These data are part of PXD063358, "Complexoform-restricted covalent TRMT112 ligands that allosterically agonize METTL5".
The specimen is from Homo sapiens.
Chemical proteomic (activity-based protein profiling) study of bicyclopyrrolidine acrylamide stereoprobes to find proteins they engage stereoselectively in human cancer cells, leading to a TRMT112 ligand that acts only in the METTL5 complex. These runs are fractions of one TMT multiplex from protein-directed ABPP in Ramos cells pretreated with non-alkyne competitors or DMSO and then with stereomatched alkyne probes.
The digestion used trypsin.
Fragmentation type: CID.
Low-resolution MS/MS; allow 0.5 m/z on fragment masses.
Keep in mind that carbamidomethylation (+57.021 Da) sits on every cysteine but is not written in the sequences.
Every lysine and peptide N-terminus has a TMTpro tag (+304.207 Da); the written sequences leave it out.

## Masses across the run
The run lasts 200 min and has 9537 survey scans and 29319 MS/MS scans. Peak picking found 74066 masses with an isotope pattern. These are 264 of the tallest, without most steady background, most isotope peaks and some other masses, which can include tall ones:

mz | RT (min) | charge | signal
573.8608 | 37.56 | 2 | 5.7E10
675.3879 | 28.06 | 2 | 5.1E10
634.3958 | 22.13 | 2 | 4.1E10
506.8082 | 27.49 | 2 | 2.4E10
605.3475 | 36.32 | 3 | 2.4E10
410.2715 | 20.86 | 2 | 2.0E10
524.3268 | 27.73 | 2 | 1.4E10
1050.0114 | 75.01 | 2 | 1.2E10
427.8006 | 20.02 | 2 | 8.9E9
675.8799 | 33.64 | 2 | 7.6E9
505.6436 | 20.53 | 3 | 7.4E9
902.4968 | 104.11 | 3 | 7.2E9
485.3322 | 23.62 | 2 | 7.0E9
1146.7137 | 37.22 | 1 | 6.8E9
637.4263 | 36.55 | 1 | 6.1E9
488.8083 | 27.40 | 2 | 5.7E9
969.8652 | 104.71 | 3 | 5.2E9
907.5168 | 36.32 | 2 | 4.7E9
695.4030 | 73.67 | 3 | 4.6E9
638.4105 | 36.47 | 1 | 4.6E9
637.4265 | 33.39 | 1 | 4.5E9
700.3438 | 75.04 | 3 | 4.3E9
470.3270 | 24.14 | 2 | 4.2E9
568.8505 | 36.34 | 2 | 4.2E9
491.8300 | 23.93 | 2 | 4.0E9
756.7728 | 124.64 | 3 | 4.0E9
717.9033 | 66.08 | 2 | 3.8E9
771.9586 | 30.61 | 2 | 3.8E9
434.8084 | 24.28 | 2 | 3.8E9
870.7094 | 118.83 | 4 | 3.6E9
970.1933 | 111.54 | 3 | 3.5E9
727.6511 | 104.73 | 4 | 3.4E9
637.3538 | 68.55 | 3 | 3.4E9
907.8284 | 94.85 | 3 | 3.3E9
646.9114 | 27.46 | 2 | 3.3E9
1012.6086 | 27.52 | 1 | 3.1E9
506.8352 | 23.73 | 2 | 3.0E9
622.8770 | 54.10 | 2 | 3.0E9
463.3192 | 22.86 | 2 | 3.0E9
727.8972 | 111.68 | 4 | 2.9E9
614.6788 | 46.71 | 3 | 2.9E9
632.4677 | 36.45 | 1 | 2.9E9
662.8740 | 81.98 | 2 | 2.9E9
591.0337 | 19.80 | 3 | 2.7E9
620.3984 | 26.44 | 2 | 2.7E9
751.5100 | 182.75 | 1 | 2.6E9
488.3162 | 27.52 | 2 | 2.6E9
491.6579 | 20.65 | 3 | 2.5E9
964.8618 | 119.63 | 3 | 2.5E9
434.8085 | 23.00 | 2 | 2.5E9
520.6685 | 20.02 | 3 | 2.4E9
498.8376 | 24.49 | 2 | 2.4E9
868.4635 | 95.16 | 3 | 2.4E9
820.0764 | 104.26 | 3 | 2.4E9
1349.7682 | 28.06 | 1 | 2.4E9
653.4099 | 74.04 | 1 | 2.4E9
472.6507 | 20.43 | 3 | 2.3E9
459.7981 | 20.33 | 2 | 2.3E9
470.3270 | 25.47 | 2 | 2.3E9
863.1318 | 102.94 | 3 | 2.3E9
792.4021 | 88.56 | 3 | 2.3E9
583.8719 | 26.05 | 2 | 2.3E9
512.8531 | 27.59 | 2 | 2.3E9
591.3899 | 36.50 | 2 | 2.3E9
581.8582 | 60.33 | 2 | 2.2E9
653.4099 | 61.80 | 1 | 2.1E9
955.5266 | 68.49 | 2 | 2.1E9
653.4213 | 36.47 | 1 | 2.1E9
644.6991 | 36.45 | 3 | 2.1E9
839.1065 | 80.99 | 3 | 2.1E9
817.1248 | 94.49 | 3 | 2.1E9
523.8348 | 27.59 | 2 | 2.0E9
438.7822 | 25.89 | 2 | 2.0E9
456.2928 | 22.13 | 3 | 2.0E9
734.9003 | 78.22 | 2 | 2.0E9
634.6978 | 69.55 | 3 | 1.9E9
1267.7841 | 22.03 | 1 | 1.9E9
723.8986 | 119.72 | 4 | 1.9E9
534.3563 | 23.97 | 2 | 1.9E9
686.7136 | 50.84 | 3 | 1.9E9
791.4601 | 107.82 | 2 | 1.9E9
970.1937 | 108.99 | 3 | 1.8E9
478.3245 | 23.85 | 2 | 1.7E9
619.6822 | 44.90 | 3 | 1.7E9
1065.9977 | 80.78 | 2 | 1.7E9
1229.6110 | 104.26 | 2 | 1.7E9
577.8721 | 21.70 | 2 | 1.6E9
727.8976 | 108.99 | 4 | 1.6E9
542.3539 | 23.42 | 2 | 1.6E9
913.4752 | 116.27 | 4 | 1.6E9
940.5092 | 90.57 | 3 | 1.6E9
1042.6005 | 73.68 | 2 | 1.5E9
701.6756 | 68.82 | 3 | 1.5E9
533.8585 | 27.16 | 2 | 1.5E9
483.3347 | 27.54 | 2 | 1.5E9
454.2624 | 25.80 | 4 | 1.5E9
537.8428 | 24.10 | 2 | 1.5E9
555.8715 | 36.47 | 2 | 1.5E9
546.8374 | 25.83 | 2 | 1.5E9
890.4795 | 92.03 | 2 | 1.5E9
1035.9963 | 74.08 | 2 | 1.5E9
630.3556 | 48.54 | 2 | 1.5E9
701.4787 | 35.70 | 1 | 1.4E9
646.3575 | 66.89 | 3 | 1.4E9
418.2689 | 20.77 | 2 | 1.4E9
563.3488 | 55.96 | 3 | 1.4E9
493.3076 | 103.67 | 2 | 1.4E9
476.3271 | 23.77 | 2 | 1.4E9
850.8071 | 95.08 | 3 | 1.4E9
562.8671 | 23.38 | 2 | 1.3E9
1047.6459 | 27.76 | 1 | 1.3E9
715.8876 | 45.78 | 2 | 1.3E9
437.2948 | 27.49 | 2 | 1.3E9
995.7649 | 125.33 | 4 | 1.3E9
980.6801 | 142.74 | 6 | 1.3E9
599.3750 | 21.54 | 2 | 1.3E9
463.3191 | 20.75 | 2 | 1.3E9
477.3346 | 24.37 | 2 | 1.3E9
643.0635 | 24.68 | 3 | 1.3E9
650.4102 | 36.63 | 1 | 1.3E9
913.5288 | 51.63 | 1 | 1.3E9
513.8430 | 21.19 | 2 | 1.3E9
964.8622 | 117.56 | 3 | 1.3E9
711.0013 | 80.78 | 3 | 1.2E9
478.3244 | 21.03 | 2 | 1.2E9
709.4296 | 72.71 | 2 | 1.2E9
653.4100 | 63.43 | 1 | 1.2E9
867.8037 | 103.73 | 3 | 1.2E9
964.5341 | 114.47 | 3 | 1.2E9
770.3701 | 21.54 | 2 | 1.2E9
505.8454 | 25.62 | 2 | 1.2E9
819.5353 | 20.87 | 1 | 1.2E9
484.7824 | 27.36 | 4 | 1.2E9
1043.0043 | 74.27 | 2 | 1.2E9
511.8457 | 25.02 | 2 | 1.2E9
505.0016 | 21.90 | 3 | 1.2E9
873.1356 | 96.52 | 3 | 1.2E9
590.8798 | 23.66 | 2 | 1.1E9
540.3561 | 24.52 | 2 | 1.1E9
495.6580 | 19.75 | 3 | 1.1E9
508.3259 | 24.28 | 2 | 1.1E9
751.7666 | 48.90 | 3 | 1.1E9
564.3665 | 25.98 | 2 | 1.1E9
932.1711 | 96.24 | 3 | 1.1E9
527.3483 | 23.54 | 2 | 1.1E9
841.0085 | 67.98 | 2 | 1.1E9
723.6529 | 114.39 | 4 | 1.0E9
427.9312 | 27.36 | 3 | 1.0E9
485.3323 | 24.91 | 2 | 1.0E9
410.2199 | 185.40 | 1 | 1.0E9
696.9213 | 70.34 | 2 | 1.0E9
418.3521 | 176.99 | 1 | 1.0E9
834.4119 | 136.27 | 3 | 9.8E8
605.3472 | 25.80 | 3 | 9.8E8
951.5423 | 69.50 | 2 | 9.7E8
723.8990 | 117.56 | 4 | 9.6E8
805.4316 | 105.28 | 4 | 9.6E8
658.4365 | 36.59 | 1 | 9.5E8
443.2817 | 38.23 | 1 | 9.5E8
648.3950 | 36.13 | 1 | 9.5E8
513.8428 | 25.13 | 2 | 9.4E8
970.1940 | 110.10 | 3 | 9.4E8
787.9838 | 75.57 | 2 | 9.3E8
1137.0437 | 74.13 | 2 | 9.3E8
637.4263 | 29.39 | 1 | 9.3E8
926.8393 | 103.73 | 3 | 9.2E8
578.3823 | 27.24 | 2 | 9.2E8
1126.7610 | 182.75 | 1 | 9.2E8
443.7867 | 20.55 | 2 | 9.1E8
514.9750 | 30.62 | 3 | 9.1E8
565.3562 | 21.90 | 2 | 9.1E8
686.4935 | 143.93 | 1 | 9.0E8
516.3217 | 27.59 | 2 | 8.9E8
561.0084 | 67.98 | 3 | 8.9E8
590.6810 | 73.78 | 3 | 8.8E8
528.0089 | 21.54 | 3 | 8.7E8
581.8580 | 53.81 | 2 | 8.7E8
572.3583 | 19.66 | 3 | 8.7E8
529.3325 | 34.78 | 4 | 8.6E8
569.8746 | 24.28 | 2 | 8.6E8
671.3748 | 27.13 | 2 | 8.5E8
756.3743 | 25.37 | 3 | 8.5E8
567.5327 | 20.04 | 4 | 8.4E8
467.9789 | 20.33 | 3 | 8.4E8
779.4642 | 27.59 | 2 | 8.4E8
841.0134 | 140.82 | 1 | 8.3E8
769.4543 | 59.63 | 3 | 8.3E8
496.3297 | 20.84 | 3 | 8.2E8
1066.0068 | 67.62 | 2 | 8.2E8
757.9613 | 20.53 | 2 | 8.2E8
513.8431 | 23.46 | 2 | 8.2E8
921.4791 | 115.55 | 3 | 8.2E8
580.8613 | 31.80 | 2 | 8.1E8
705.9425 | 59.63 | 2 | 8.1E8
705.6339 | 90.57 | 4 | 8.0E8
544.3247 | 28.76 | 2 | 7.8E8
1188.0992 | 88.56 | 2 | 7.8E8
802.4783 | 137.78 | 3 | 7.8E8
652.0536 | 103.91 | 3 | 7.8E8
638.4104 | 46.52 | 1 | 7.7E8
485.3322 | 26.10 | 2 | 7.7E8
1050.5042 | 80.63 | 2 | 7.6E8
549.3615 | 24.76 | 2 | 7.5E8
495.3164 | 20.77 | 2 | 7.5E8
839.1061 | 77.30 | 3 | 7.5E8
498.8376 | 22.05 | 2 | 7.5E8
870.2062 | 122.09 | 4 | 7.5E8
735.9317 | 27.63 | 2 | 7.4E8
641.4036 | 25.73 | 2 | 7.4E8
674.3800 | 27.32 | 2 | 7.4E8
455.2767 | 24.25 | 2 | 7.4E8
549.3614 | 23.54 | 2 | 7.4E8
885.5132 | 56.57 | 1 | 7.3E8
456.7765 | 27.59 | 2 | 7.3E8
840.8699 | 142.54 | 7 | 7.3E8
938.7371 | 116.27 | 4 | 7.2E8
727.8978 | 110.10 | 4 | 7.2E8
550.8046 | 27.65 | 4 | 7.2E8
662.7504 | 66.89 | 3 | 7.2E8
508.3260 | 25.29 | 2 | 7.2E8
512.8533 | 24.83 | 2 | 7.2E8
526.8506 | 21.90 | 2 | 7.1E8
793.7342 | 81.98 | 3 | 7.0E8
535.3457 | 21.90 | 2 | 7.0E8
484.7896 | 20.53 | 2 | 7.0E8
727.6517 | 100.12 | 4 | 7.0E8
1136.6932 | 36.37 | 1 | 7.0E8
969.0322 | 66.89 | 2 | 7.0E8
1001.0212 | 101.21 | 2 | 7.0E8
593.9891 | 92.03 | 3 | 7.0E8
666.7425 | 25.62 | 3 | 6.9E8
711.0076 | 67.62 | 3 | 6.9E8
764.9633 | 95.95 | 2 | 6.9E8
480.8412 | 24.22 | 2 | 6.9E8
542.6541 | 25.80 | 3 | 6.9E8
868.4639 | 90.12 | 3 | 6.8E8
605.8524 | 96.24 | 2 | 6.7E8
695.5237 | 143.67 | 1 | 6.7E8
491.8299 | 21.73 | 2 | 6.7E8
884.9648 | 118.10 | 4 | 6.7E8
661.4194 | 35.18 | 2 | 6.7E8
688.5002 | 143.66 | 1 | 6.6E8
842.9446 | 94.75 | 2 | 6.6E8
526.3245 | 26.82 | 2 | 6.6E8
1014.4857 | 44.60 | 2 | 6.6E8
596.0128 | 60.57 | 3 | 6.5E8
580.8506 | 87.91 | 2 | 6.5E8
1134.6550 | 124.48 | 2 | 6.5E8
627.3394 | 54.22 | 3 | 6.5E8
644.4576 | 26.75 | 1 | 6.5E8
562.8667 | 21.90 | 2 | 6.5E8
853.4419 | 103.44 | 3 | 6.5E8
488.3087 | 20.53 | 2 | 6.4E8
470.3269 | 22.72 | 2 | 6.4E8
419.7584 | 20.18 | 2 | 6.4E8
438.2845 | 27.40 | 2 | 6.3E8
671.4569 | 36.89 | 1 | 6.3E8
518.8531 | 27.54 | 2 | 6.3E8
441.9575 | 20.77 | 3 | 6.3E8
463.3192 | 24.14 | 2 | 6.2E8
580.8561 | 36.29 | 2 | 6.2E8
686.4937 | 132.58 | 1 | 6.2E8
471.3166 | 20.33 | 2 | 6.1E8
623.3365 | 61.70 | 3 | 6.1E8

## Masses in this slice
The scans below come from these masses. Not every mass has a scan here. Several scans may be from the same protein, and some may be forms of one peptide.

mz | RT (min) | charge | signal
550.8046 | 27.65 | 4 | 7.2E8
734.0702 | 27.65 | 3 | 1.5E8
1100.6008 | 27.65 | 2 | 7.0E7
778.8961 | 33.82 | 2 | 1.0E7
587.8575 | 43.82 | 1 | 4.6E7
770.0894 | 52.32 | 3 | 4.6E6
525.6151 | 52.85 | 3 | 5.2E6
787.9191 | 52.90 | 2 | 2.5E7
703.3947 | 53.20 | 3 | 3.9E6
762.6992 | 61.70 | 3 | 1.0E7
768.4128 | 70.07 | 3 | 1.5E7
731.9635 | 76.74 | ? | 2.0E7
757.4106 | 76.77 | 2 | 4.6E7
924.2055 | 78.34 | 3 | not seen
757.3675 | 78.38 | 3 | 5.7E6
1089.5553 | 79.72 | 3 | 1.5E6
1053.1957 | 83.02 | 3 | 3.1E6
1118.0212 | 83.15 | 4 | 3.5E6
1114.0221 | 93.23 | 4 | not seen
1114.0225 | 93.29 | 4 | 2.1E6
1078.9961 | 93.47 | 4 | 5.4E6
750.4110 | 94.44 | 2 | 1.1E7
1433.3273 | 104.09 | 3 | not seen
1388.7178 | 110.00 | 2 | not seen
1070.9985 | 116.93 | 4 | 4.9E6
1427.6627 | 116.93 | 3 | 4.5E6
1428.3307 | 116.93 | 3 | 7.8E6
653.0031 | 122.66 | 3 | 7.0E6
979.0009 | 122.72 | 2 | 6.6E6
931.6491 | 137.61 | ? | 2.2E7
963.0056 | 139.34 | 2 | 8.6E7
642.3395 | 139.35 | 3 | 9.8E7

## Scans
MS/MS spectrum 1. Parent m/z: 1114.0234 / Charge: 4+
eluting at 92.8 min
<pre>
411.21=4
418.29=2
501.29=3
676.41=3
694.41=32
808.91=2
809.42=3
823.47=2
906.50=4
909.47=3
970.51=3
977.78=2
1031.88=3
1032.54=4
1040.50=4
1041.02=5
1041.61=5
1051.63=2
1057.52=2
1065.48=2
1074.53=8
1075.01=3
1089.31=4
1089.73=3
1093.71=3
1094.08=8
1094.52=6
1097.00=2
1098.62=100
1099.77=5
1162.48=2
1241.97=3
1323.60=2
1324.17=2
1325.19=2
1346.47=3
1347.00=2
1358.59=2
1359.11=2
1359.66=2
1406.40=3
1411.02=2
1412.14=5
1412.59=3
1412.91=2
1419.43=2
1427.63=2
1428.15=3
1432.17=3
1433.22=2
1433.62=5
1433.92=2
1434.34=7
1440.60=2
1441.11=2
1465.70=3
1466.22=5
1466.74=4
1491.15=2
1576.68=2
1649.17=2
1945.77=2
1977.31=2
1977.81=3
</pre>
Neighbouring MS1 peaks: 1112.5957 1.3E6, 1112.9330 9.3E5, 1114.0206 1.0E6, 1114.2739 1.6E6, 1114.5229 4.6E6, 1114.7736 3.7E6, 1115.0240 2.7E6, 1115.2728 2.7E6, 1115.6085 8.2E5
Assignments: b1 418.29, y4 501.29, b4 676.41, b5 823.47, b6 970.51, b7 1057.52, y29-H2O^3 or y29-NH3^3 1074.53, b11 1359.66
Candidate: LSGNM[Oxidation]FSTGSGNTYAYGVMDSGYRPNLSPEEAYDLGRR
P(correct): 0.90
Next best: none in contention
From: Proteasome subunit beta type-8 (PSMB8, P28062)

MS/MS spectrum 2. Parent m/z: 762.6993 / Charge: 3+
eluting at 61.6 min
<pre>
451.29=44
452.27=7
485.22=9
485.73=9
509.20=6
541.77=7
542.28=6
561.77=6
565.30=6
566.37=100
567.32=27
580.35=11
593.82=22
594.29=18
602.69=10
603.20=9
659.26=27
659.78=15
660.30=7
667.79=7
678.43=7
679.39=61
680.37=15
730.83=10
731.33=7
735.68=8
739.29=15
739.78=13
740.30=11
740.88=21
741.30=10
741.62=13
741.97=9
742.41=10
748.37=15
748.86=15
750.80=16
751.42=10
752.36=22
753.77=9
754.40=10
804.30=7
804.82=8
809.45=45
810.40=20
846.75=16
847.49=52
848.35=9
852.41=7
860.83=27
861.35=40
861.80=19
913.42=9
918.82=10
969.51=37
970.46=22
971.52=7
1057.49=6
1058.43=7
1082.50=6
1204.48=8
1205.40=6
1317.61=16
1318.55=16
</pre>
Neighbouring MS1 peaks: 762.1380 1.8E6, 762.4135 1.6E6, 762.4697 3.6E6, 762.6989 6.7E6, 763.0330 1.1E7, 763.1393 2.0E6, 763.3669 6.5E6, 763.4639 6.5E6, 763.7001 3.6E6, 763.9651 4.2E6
Assignments: y1 451.29, y1+i 452.27, b2 509.20, y6^2 541.77, y2 566.37, y2+i 567.32, b9-H2O^2 593.82, b9^2 602.69, b10^2 659.26, b4 or y9^2 679.39, b11^2 739.29, b5-H2O 748.37, y3 752.36, y11^2 804.82, y4 809.45, y4+i 810.40, y12^2 or b13^2 860.83, y5 969.51, y5+i 970.46, y6 1082.50, b9 1204.48, b9+i 1205.40, b10 1317.61, b10+i 1318.55
Candidate: GM[Oxidation]GLSM[Dioxidation]GSMICGWDK
P(correct): 0.30
Next best: GM[Dioxidation]GLSMGSM[Oxidation]ICGWDK 0.30; GMGLSM[Dioxidation]GSM[Oxidation]ICGWDK 0.25; something unlisted 0.15
Localization is not certain.
From: Proteasome subunit beta type-8 (PSMB8, P28062)

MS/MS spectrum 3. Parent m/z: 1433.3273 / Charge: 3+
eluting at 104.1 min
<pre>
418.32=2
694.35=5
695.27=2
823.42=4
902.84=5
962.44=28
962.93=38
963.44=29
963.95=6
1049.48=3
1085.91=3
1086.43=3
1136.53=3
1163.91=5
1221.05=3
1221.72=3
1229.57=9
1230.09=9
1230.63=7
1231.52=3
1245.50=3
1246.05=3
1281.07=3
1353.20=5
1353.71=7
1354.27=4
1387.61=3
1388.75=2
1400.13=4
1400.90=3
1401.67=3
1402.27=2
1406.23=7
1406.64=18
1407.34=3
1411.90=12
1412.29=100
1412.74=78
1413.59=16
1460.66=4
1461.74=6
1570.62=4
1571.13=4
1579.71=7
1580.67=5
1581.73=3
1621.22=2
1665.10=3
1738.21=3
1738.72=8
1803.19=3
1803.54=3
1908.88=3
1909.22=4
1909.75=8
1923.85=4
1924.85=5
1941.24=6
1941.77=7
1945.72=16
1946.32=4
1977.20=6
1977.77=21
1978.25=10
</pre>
Assignments: b1 418.32, y6 694.35, y6+i 695.27, y17^2 962.93, y9 1049.48, y10 1136.53, y24-H2O^2 1353.20, y25^2 1412.29, y13 1460.66, y29^2 1570.62, y30^2 1621.22, y17 1923.85, y17+i 1924.85, b34^2 1977.77
Candidate: LSGNM[Oxidation]FSTGSGN[Deamidated]TYAYGVMDSGYRPNLSPEEAYDLGR
P(correct): 0.50
Next best: LSGNM[Oxidation]FSTGSGNTYAYGVMDSGYRPN[Deamidated]LSPEEAYDLGR 0.30; something unlisted 0.20
Localization is not certain.
From: Proteasome subunit beta type-8 (PSMB8, P28062), if the peptide is right

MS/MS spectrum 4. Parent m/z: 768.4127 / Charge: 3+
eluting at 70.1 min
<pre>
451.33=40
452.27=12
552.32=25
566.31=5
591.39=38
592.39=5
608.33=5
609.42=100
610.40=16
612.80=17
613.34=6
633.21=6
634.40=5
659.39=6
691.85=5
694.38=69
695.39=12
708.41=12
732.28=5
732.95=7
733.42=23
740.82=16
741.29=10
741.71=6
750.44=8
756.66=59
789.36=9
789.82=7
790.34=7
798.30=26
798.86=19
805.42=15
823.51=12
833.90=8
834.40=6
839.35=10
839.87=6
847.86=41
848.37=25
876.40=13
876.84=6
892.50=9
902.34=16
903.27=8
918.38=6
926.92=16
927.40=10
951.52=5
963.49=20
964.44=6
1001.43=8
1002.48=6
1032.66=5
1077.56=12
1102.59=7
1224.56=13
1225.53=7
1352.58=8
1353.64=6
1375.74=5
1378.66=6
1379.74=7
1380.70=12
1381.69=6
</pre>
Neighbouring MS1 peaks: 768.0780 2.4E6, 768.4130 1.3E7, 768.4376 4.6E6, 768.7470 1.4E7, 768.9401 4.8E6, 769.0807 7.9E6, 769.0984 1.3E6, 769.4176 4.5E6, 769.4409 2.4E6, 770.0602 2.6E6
Assignments: y1 451.33, y2 552.32, b2 566.31, y3-H2O 591.39, y3 609.42, y3+i 610.40, b9^2 612.80, b4 694.38, b4+i 695.39, y4 708.41, b11^2 740.82, y11^2 756.66, b12-H2O^2 789.36, b12^2 798.30, y12^2 or y5-H2O 805.42, y5 823.51, b13^2 847.86, b14^2 876.40, b6 892.50, b15^2 927.40, y6 951.52, b7 963.49, b7+i 964.44, b8 1077.56, b9 1224.56, b9+i 1225.53, b10 1352.58, b10+i 1353.64
Candidate: FNGAPTANFQQDVGTK
P(correct): 0.99
Next best: none in contention
From: Beta-galactoside alpha-2,6-sialyltransferase 1 (ST6GAL1, P15907)

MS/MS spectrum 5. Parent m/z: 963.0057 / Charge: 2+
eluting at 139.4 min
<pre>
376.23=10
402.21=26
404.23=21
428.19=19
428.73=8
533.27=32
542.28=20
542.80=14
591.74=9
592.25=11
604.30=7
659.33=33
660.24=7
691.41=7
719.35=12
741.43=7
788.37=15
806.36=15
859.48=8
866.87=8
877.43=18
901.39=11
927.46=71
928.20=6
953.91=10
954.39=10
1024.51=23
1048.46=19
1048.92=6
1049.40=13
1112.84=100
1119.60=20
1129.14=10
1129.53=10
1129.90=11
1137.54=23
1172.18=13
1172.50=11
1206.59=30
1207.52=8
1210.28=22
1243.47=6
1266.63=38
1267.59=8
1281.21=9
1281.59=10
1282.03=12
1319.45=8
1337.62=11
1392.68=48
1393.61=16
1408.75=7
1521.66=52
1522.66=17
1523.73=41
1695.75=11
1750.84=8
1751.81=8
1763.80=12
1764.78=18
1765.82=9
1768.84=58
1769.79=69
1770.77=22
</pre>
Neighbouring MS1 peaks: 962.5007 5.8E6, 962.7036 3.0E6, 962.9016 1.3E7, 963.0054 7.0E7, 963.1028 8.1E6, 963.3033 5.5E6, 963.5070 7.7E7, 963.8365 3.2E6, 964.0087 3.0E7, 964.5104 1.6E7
Assignments: a1 376.23, y3 402.21, b1 404.23, b2 533.27, y11^2 604.30, y6 659.33, y6+i 660.24, a3 691.41, b3 719.35, y7 or b4-H2O 788.37, b4 806.36, b5-H2O 859.48, b5 877.43, y8 901.39, parent-H2O^2 953.91, b6 1024.51, y9 1048.46, y10 or b7-H2O 1119.60, b7 1137.54, y11 1206.59, y11+i 1207.52, b8 1266.63, b8+i 1267.59, b9 1337.62, y12 1392.68, y12+i 1393.61, b10 1408.75, y13 1521.66, y13+i 1522.66, b11 1523.73, b13 1750.84, b13+i 1751.81
Candidate: VEWSAFLEAADNLR
P(correct): 0.99
Next best: none in contention
From: Multifunctional methyltransferase subunit TRM112-like protein (TRMT112, Q9UI30)

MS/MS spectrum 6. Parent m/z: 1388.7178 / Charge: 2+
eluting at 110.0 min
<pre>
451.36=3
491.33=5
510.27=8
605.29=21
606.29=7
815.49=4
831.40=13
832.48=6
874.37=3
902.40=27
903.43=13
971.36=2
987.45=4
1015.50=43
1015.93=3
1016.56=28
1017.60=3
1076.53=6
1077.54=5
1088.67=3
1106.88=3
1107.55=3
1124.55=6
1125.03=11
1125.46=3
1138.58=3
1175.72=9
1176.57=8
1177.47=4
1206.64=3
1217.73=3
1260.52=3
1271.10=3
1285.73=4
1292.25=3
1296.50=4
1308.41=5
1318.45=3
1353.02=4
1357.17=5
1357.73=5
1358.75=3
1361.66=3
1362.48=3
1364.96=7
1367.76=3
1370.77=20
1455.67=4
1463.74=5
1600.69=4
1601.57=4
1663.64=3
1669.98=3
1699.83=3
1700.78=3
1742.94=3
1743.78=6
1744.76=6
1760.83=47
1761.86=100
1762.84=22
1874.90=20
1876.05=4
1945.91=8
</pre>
Assignments: b1 491.33, b2 605.29, b2+i 606.29, y8 815.49, b4 831.40, a5 874.37, b5 902.40, b5+i 903.43, a6 987.45, b6 1015.50, y10 1076.53, y10+i 1077.54, y11 1175.72, y11+i 1176.57, a9 1285.73, b9-NH3 1296.50, y13 1361.66, b12 1600.69, b12+i 1601.57, b13 1699.83, b13+i 1700.78, y17-H2O 1742.94, y17-NH3 1743.78, y17-NH3+i 1744.76, y17 1760.83
Candidate: WNPEALPSNTGEVNFQSGIIAAR picked at isotope +1
P(correct): 0.50
Next best: WNPEALPSNTGEVN[Deamidated]FQSGIIAAR 0.25; WNPEALPSN[Deamidated]TGEVNFQSGIIAAR 0.10; something unlisted 0.15
The 1 Da shift has two readings: isotope or deamidation.
From: Glycogen debranching enzyme (AGL, P35573)

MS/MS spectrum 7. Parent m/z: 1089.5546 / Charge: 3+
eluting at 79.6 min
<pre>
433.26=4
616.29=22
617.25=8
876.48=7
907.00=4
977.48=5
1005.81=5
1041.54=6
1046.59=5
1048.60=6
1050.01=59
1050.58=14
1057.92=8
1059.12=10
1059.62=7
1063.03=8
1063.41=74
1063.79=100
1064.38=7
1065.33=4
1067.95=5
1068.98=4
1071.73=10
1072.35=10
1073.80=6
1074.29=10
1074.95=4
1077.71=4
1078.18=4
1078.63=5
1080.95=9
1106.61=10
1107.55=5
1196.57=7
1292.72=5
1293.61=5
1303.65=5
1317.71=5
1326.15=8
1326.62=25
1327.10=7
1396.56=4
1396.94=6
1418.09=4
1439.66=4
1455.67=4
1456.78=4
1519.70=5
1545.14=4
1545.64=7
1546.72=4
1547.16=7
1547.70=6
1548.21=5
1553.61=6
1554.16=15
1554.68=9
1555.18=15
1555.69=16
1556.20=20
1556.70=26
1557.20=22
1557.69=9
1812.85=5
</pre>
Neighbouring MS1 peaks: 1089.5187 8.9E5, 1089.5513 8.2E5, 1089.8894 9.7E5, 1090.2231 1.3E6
Assignments: b1 433.26, y5 616.29, y5+i 617.25, b5 876.48, b6 977.48, y6 1048.60, y15-H2O^2 or y15-NH3^2 1072.35, a7 1078.63, y15^2 1080.95, b7 1106.61, b7+i 1107.55, b8 1292.72, b8+i 1293.61, b17^2 1326.62, y9 1396.94, b9 1455.67, b9+i 1456.78
Candidate: QQTTLTEWYSAQENSFKPESQR
P(correct): 0.90
Next best: none in contention
From: 3'-5' RNA helicase YTHDC2 (YTHDC2, Q9H6S0)

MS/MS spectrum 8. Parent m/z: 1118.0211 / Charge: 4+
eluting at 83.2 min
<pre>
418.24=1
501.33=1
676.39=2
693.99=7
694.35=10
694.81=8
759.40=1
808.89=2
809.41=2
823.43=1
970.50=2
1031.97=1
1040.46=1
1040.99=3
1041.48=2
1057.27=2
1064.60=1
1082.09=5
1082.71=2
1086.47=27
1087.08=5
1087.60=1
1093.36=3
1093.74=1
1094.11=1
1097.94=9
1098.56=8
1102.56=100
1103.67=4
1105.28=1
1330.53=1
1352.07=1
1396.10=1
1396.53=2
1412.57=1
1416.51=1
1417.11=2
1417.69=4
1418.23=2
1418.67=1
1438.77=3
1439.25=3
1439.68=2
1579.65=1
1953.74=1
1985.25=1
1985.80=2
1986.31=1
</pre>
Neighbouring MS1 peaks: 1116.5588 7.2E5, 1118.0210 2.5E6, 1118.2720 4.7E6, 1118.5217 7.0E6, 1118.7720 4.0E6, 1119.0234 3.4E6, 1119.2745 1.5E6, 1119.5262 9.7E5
Assignments: y12-H2O^2 or y18^3 694.35, y18^2 1040.99, y19^2 1097.94, b24-H2O^2 1418.23, y25-H2O^2 1439.25
Candidate: LSGNM[Oxidation]FSTGSGNTYAYGVM[Oxidation]DSGYRPNLSPEEAYDLGRR
P(correct): 0.60
Next best: something unlisted 0.40
From: Proteasome subunit beta type-8 (PSMB8, P28062), if the peptide is right

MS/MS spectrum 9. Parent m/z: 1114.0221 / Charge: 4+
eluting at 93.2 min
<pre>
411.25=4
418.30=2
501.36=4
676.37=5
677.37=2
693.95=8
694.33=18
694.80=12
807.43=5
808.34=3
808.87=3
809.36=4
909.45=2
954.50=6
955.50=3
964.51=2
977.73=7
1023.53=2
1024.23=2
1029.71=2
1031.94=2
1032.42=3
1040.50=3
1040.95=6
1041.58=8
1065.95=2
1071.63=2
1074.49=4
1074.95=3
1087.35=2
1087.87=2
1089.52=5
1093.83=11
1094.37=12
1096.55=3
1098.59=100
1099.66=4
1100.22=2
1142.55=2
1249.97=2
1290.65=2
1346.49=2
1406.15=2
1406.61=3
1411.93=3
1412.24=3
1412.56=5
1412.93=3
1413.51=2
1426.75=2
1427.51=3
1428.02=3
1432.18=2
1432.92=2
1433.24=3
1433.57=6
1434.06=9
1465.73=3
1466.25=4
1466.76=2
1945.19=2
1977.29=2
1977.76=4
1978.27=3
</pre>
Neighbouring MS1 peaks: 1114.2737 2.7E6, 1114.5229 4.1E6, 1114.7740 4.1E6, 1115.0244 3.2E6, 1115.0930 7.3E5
The same precursor as scan 1 and at about the same time. A modification may sit on another residue here, which would move the fragments between the two sites. The peaks in common include that scan's b1, b4 and y4.
Assignments: b1 418.30, y4 501.36, b4 676.37, b4+i 677.37, y12-H2O^2 or y18^3 694.33, b5 807.43, b5+i 808.34, b6 954.50, b6+i 955.50, b7-H2O 1023.53, y18^2 1040.50, b7 1041.58, b8 1142.55
Candidate: LSGNMFSTGSGNTYAYGVM[Oxidation]DSGYRPNLSPEEAYDLGRR
P(correct): 0.90
Next best: none in contention
From: Proteasome subunit beta type-8 (PSMB8, P28062)

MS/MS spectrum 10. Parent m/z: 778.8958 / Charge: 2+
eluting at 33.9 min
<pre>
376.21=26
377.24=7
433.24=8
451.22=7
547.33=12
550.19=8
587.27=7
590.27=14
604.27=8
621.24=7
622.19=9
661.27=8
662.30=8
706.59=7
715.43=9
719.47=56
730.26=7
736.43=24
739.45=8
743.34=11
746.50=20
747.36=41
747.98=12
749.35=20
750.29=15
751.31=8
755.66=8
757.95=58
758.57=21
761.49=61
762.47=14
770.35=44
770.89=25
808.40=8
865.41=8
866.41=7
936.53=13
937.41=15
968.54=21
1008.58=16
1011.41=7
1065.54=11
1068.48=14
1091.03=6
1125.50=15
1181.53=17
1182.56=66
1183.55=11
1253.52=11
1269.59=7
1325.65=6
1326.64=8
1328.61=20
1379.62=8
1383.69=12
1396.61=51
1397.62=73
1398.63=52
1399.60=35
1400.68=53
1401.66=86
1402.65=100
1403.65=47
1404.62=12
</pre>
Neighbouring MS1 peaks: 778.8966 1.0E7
Assignments: b1 376.21, b1+i 377.24, b2 433.24, b4 547.33, y6 550.19, b5-NH3 587.27, y7 621.24, b6 661.27, y9 749.35, parent-H2O^2 770.35, b7 808.40, b8 865.41, b9 936.53, y15 1181.53, b14 1325.65
Candidate: AGGGGGFGAAGGFGGR
P(correct): 0.90
Next best: none in contention
From: Keratin, type II cytoskeletal 2 epidermal (KRT2, P35908) (or a close relative), a common contaminant

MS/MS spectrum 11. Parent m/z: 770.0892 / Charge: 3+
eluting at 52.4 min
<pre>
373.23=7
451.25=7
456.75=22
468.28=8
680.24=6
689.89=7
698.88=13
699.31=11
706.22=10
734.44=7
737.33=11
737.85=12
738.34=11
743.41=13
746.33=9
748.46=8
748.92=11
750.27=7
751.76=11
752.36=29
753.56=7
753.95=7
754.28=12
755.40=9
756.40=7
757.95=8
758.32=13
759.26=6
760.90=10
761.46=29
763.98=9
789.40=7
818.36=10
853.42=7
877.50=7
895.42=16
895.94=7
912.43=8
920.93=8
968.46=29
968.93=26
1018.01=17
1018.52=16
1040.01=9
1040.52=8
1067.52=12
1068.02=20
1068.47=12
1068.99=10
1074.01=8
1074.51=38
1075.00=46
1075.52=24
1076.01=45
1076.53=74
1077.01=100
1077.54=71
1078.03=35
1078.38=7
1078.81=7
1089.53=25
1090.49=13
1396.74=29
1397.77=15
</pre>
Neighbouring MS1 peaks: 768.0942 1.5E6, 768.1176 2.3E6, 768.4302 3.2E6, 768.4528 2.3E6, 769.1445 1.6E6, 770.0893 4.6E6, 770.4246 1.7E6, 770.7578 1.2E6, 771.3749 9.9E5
Assignments: y3 373.23, b5^2 456.75, b1 468.28, b10-H2O^2 680.24, y13^2 698.88, b4-H2O 738.34, b11^2 746.33, b12^2 789.40, y7 818.36, b13^2 853.42, y16^2 877.50, b5 912.43, y17^2 920.93, b15^2 968.46, b16^2 1018.01, y9 1018.52, b17^2 1068.02, y10 1089.53, y10+i 1090.49, y13 1396.74, y13+i 1397.77
Candidate: YSSNRPPIASLSQTEVVR
P(correct): 0.99
Next best: none in contention
From: Kinesin-like protein KIF14 (KIF14, Q15058)

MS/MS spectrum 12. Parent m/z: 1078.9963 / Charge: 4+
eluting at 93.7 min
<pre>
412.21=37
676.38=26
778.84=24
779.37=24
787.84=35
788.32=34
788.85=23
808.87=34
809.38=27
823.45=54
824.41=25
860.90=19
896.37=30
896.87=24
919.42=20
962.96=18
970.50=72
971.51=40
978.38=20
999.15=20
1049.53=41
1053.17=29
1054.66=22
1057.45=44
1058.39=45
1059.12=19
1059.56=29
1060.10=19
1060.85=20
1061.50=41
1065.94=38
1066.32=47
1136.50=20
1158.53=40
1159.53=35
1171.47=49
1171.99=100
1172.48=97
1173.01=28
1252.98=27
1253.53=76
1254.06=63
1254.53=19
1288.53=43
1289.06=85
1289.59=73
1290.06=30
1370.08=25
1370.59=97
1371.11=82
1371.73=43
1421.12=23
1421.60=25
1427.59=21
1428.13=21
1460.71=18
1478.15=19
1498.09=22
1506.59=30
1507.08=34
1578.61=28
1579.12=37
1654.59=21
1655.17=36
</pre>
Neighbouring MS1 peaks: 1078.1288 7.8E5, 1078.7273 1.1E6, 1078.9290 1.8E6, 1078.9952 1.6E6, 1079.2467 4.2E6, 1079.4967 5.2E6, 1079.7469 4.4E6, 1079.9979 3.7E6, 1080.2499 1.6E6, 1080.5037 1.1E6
Relative to scan 1, the neutral mass is about 140.11 Da lighter. The peaks in common include that scan's b4, b6 and b7.
Assignments: y7^2 or b5^2 412.21, b4 676.38, y14^2 808.87, y7 or b5 823.45, y16^2 919.42, y17^2 962.96, b6 970.50, b6+i 971.51, y9 1049.53, b7 1057.45, y10 1136.50, b8 1158.53, b8+i 1159.53, y21^2 1171.99, y22^2 1253.53, y23^2 1289.06, y24^2 1370.59, y25^2 1421.12, b24^2 1427.59, y13 1460.71, y26^2 1478.15, y27^2 1506.59, y29^2 1578.61
Candidate: LSGNM[Oxidation]FSTGSGNTYAYGVM[Oxidation]DSGYRPNLSPEEAYDLGR
P(correct): 0.99
Next best: none in contention
From: Proteasome subunit beta type-8 (PSMB8, P28062)

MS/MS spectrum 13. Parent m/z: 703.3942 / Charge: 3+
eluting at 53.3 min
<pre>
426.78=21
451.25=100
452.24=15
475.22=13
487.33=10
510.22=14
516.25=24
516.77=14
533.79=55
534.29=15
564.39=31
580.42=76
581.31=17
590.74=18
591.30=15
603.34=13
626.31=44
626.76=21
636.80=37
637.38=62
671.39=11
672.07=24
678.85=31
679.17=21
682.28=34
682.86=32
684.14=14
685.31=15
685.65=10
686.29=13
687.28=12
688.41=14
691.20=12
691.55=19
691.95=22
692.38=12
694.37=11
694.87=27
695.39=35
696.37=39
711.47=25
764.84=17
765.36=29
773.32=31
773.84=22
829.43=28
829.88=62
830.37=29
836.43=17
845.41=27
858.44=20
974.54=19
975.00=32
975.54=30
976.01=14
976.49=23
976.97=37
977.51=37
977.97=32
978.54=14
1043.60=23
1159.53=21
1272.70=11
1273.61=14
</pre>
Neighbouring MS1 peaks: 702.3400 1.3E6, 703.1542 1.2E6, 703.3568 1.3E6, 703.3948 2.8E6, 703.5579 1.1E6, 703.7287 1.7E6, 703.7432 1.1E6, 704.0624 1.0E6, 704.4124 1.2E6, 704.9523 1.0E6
Assignments: y1 451.25, y1+i 452.24, b2 475.22, b6^2 516.25, y2 or b7^2 580.42, b3 603.34, b8^2 636.80, b9-H2O^2 691.95, y8^2 696.37, b10^2 764.84, b11^2 829.88, y4 836.43, b5 845.41, b7 1159.53, b8 1272.70
Candidate: AVQNQWQLQQEK
P(correct): 0.99
Next best: none in contention
From: Outer kinetochore KNL1 complex subunit ZWINT (ZWINT, O95229)

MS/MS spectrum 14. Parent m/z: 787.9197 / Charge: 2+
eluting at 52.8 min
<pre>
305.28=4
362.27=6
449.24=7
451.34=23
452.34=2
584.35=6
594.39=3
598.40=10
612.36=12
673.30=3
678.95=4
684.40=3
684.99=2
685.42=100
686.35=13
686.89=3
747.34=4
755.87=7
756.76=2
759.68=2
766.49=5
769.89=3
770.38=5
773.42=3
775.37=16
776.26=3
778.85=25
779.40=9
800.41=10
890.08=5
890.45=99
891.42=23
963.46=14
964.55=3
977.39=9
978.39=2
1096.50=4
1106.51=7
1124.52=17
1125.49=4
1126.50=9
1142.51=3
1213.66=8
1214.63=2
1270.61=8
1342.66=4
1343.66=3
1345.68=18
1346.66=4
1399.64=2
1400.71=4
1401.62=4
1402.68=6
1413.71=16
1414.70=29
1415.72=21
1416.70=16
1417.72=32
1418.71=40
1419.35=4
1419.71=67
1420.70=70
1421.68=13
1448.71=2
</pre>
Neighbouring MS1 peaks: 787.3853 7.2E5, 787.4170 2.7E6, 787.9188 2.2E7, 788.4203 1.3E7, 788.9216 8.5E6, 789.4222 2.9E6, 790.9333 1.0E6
Assignments: b1 362.27, b2 449.24, y1 451.34, y1+i 452.34, a3 584.35, b3-H2O 594.39, y2 598.40, b3 612.36, y3 685.42, y3+i 686.35, b4 775.37, b4+i 776.26, parent-H2O^2 778.85, y4 800.41, b5 890.45, b5+i 891.42, y5 963.46, y5+i 964.55, b6 977.39, b6+i 978.39, a7 1096.50, b7-H2O 1106.51, b7 1124.52, b7+i 1125.49, y6 1126.50, y7 1213.66, y7+i 1214.63
Candidate: GSYYDSFK
P(correct): 0.99
Next best: none in contention
From: Beta-galactoside alpha-2,6-sialyltransferase 1 (ST6GAL1, P15907)

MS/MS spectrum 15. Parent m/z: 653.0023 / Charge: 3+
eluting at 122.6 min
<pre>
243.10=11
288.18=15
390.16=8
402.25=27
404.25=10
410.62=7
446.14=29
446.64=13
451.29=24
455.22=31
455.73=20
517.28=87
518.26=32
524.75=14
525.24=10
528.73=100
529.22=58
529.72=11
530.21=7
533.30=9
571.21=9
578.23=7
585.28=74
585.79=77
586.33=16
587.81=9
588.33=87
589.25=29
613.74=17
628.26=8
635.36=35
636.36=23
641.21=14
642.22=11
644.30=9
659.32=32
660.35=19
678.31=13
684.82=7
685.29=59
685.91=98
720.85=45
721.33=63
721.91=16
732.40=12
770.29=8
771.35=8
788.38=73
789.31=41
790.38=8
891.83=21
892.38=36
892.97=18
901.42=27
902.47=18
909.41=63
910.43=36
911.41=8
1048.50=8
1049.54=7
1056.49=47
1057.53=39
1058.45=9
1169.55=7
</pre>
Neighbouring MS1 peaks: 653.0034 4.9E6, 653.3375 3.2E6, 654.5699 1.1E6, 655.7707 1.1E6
Against scan 5, this peptide measures about 31.99 Da heavier. Shared peaks include that scan's b1, b2, y3, y6, y8 and y9. Shifted by that mass: that scan's b5 to 909.41, b6 to 1056.49, b7 to 1169.55.
Assignments: y2 288.18, y3 402.25, b1 404.25, y8^2 451.29, y4 517.28, y4+i 518.26, y9^2 524.75, b2 533.30, b7^2 585.79, y5 588.33, y5+i 589.25, y6 659.32, b9^2 685.29, b10^2 721.33, y7-NH3 771.35, y7 788.38, y7+i 789.31, b13^2 892.38, y8 901.42, y8+i 902.47, b5 909.41, b5+i 910.43, y9 1048.50, b6 1056.49, b6+i 1057.53, b7 1169.55
Candidate: VEW[Dioxidation]SAFLEAADNLR
P(correct): 0.85
Next best: something unlisted 0.15
From: Multifunctional methyltransferase subunit TRM112-like protein (TRMT112, Q9UI30)

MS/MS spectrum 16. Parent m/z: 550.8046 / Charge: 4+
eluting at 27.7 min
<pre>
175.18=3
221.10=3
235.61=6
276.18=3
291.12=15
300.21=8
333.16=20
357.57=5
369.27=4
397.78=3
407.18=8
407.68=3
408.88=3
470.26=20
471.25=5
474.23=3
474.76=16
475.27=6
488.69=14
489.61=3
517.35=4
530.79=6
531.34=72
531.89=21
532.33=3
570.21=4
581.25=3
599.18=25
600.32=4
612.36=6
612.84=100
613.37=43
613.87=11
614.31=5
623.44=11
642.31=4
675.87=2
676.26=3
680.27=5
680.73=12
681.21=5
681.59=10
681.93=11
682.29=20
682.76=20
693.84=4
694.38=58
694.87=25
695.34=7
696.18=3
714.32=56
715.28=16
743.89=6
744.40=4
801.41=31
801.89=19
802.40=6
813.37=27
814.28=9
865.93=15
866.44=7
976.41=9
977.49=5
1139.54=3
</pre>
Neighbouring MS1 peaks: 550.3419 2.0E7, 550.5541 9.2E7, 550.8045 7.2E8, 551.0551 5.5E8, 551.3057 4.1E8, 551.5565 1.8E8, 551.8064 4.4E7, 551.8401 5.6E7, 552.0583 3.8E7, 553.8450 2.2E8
Assignments: y1 175.18, y4^2 235.61, y2 276.18, y5^2 300.21, y3 333.16, b1^2 369.27, b2^2 397.78, y7^2 407.18, y4 470.26, y4+i 471.25, b4^2 474.76, y8^2 or y13^3 488.69, b5^2 531.34, y9^2 570.21, y5-H2O 581.25, y5 599.18, y5+i 600.32, b6^2 612.84, b11^3 623.44, b7^2 694.38, y6 714.32, y6+i 715.28, b8^2 743.89, b9^2 801.41, y7 813.37, y7+i 814.28, b10^2 865.93, y8 976.41, y8+i 977.49, y9 1139.54
Candidate: KGPGLYYVDEHGTR
P(correct): 0.99
Next best: none in contention
From: Proteasome subunit beta type-8 (PSMB8, P28062)

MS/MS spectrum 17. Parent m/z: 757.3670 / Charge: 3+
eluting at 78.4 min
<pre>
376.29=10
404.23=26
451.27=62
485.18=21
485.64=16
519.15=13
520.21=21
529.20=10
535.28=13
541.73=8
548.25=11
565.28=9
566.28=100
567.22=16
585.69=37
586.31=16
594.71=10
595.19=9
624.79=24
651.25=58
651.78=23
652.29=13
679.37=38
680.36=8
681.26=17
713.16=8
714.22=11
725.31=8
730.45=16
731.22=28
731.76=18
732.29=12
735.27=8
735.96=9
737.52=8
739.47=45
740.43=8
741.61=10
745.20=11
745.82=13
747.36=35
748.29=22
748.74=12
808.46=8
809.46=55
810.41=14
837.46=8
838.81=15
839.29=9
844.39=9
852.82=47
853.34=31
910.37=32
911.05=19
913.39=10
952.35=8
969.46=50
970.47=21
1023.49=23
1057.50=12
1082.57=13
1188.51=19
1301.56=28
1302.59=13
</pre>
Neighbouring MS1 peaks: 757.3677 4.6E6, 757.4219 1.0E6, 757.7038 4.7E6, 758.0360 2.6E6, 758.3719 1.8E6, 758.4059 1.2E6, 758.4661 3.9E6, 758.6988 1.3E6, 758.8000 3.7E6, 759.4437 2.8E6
Assignments: y1 451.27, b8-H2O^2 520.21, b8^2 529.20, y6^2 541.73, b3-H2O or y2-H2O 548.25, b3 or y2 566.28, b9-H2O^2 585.69, b9^2 594.71, b10^2 651.78, b4 or y9^2 679.37, b11^2 731.22, y3-NH3 735.27, y4 809.46, y4+i 810.41, b13^2 or y12^2 852.82, b14^2 910.37, b6 913.39, y5 969.46, b8 1057.50, y6 1082.57, b9 1188.51, b10 1301.56, b10+i 1302.59
Candidate: GM[Oxidation]GLSM[Oxidation]GSMICGWDK
P(correct): 0.95
Next best: none in contention
From: Proteasome subunit beta type-8 (PSMB8, P28062)

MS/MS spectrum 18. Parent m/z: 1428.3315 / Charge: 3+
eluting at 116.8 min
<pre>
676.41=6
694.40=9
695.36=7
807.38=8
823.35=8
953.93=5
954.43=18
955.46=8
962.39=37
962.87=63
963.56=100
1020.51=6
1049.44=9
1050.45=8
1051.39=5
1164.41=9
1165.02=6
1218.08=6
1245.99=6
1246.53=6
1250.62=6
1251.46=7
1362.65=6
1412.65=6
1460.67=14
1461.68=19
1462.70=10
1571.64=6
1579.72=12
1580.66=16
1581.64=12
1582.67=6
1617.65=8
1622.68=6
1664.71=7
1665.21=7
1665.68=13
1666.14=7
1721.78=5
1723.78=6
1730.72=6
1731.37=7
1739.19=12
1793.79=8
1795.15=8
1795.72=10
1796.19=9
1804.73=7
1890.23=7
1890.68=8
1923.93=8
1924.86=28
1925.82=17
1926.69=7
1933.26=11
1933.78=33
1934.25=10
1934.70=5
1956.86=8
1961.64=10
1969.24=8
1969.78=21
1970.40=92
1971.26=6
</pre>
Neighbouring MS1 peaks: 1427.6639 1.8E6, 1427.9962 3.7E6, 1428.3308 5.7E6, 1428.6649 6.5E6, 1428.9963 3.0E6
Assignments: y6 694.40, b5 807.38, y7 823.35, b6 954.43, b6+i 955.46, y17^2 962.87, y9 1049.44, b22^2 1251.46, y25^2 1412.65, y13 1460.67, b29^2 1665.68, b14 1721.78, y17 1923.93
Candidate: LSGNMFSTGSGNTYAYGVMDSGYRPNLSPEEAYDLGR picked at isotope +2
P(correct): 0.60
Next best: LSGNMFSTGSGNTYAYGVMDSGYRPN[Deamidated]LSPEEAYDLGR picked at isotope +1 0.15; LSGNMFSTGSGN[Deamidated]TYAYGVMDSGYRPNLSPEEAYDLGR picked at isotope +1 0.10
The 1 Da shift has two readings: isotope or deamidation.
From: Proteasome subunit beta type-8 (PSMB8, P28062)

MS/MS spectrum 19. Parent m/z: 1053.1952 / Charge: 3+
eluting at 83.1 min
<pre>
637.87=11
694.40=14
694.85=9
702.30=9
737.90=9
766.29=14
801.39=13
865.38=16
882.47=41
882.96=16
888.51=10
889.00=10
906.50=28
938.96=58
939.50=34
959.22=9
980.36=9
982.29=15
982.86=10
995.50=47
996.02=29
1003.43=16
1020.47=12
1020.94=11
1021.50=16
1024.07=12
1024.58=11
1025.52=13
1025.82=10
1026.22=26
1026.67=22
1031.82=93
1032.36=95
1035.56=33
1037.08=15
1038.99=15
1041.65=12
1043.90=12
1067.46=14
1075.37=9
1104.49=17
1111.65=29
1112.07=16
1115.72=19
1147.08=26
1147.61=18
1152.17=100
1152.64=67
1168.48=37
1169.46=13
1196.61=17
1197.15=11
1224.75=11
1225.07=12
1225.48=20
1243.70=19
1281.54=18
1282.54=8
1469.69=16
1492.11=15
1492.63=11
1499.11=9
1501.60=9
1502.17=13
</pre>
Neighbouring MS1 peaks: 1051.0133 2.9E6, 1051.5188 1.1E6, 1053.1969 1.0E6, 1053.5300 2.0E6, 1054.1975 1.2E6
Assignments: b5^2 637.87, b6^2 694.40, b7^2 737.90, y6 766.29, y7 865.38, b9^2 882.47, b10^2 938.96, y8 980.36, b11^2 995.50, a3 1035.56, y9 1067.46, b14^2 1147.08, y10 1168.48, y10+i 1169.46, b15^2 1196.61, y11 1281.54, y11+i 1282.54, b20^2 1492.63
Candidate: YKYPNISCELLTSDVSQM[Oxidation]NDR
P(correct): 0.99
Next best: none in contention
From: Serine/threonine-protein phosphatase 6 regulatory subunit 3 (PPP6R3, Q5H9R7)

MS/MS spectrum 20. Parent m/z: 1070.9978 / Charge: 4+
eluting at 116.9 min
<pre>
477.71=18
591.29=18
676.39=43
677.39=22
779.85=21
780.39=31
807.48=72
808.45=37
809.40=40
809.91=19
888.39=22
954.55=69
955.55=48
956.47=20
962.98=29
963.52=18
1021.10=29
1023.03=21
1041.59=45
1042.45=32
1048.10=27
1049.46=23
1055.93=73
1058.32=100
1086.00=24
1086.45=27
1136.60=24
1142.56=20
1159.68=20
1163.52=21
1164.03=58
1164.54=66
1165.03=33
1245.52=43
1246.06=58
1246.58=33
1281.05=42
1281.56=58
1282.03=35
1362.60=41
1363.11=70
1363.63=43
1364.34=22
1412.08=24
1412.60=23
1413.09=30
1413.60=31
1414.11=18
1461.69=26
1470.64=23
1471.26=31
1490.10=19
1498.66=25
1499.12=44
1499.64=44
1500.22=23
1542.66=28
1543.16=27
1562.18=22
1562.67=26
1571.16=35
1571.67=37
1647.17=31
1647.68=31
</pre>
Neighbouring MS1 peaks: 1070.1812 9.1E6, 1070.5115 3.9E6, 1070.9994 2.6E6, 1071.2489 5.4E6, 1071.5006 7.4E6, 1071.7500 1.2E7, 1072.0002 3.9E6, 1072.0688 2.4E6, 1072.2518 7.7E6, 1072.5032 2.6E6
Compared with scan 12, the neutral mass is about 31.99 Da lighter. Shared peaks include scan 12's b4, y9 and y10.
Assignments: b4 676.39, b5 807.48, b5+i 808.45, b6 954.55, b6+i 955.55, b7 1041.59, b7+i 1042.45, y9 1049.46, y10 1136.60, b8 1142.56, y21^2 1164.03, y22^2 1245.52, y23^2 1281.05, y24^2 1362.60, y12 1363.63, y25^2 1413.09, y27^2 1498.66
Candidate: LSGNMFSTGSGNTYAYGVMDSGYRPNLSPEEAYDLGR
P(correct): 0.90
Next best: none in contention
From: Proteasome subunit beta type-8 (PSMB8, P28062)

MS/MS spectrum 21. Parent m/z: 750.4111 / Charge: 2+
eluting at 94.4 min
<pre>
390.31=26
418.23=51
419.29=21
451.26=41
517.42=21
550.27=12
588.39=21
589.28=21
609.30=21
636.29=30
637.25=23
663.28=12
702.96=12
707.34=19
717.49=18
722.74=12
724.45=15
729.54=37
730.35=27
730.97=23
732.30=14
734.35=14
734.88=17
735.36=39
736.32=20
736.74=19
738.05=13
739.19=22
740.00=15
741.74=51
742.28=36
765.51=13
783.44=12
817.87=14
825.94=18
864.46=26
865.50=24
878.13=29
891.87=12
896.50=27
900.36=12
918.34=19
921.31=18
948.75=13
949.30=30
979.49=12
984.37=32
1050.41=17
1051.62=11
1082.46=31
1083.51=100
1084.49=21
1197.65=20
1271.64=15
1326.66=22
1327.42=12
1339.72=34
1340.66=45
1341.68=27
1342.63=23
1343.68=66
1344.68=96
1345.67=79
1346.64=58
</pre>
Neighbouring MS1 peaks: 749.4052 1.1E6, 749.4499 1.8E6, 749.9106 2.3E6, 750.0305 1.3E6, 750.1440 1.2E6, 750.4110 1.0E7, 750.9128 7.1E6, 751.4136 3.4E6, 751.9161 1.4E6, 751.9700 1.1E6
Assignments: a1 390.31, b1 418.23, y3 451.26, b2 517.42, b3 588.39, y5 636.29, a4 707.34, b4-H2O 717.49, b4 735.36, b4+i 736.32, parent-H2O^2 741.74, b5 864.46, y9 1082.46
Candidate: IVAFENAFER
P(correct): 0.60
Next best: something unlisted 0.40
From: General vesicular transport factor p115 (USO1, O60763), if the peptide is right

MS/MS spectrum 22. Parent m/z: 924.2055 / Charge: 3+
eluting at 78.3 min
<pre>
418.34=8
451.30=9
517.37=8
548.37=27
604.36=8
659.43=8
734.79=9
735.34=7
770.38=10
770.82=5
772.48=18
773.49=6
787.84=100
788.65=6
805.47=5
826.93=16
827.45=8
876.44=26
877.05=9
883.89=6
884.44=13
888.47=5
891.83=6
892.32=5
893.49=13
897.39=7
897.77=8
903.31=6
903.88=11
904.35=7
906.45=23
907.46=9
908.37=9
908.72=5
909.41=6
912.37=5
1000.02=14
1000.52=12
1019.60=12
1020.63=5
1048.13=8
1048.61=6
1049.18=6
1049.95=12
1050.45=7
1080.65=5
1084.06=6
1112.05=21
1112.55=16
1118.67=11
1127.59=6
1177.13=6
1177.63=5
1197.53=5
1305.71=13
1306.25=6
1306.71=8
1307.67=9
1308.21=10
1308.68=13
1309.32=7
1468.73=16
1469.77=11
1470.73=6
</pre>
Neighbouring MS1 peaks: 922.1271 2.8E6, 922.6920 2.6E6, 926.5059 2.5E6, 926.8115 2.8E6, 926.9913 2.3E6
Assignments: b1 418.34, y1 451.30, b2 517.37, y2 548.37, b3 604.36, y3-NH3 659.43, b13^2 770.38, b5 772.48, b5+i 773.49, y4 805.47, b14^2 826.93, b15^2 876.44, y5-H2O 888.47, y5 906.45, y5+i 907.46, y16^2 1000.02, y6 1019.60, y6+i 1020.63, b18^2 1048.13, b9 1080.65, y18^2 1084.06, b19^2 1112.05, y7 1118.67, y19^2 1127.59, y20^2 1177.13, b10 1177.63, b11 1305.71
Candidate: LVSPAPGPGPQPHLVITEQPK
P(correct): 0.99
Next best: none in contention
From: Transcription factor RelB (RELB, Q01201)

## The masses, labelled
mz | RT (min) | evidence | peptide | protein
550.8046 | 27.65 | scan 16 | KGPGLYYVDEHGTR | PSMB8
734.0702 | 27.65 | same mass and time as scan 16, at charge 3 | KGPGLYYVDEHGTR | PSMB8
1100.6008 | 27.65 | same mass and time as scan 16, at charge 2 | KGPGLYYVDEHGTR | PSMB8
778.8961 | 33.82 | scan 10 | AGGGGGFGAAGGFGGR | KRT2 (or a close relative), a contaminant
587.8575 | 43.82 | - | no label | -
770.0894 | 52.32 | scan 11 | YSSNRPPIASLSQTEVVR | KIF14
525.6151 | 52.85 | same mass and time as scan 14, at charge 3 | GSYYDSFK | ST6GAL1
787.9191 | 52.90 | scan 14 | GSYYDSFK | ST6GAL1
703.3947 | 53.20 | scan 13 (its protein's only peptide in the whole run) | AVQNQWQLQQEK | ZWINT (rests on one peptide)
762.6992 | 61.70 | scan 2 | GM[Oxidation]GLSM[Dioxidation]GSMICGWDK (site uncertain) | PSMB8
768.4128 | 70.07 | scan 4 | FNGAPTANFQQDVGTK | ST6GAL1
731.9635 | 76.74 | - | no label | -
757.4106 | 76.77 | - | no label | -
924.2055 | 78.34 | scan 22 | LVSPAPGPGPQPHLVITEQPK | RELB
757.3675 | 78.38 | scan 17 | GM[Oxidation]GLSM[Oxidation]GSMICGWDK | PSMB8
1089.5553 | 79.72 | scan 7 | QQTTLTEWYSAQENSFKPESQR | YTHDC2
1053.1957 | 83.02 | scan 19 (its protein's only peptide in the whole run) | YKYPNISCELLTSDVSQM[Oxidation]NDR | PPP6R3 (rests on one peptide)
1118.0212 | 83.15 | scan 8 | LSGNM[Oxidation]FSTGSGNTYAYGVM[Oxidation]DSGYRPNLSPEEAYDLGRR (uncertain) | PSMB8, if the peptide is right
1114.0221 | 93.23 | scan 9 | LSGNMFSTGSGNTYAYGVM[Oxidation]DSGYRPNLSPEEAYDLGRR | PSMB8
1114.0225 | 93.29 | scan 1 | LSGNM[Oxidation]FSTGSGNTYAYGVMDSGYRPNLSPEEAYDLGRR | PSMB8
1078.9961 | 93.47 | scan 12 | LSGNM[Oxidation]FSTGSGNTYAYGVM[Oxidation]DSGYRPNLSPEEAYDLGR | PSMB8
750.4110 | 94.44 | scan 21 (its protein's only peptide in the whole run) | IVAFENAFER (uncertain) | USO1, if the peptide is right (rests on one peptide)
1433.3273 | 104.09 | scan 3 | LSGNM[Oxidation]FSTGSGN[Deamidated]TYAYGVMDSGYRPNLSPEEAYDLGR (uncertain) | PSMB8, if the peptide is right
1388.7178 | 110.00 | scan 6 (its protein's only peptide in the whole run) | WNPEALPSNTGEVNFQSGIIAAR picked at isotope +1 (uncertain) | AGL (rests on one peptide)
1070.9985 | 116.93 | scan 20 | LSGNMFSTGSGNTYAYGVMDSGYRPNLSPEEAYDLGR | PSMB8
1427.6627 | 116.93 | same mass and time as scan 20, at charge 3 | LSGNMFSTGSGNTYAYGVMDSGYRPNLSPEEAYDLGR | PSMB8
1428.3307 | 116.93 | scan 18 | LSGNMFSTGSGNTYAYGVMDSGYRPNLSPEEAYDLGR picked at isotope +2 (uncertain) | PSMB8
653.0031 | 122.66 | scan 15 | VEW[Dioxidation]SAFLEAADNLR | TRMT112
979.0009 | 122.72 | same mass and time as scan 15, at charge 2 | VEW[Dioxidation]SAFLEAADNLR | TRMT112
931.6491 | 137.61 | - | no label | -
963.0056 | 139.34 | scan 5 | VEWSAFLEAADNLR | TRMT112
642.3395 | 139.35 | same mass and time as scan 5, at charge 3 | VEWSAFLEAADNLR | TRMT112

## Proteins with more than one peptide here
- Scans 1, 2, 9, 12, 16, 17, 18 and 20: 4 peptides of Proteasome subunit beta type-8 (PSMB8, P28062). These scans cover residues 164-230 of its 276 residues. Scans 3 and 8 may belong here too.
- Scans 4 and 14: 2 peptides of Beta-galactoside alpha-2,6-sialyltransferase 1 (ST6GAL1, P15907). These scans cover residues 32-39 and 211-226 of its 406 residues.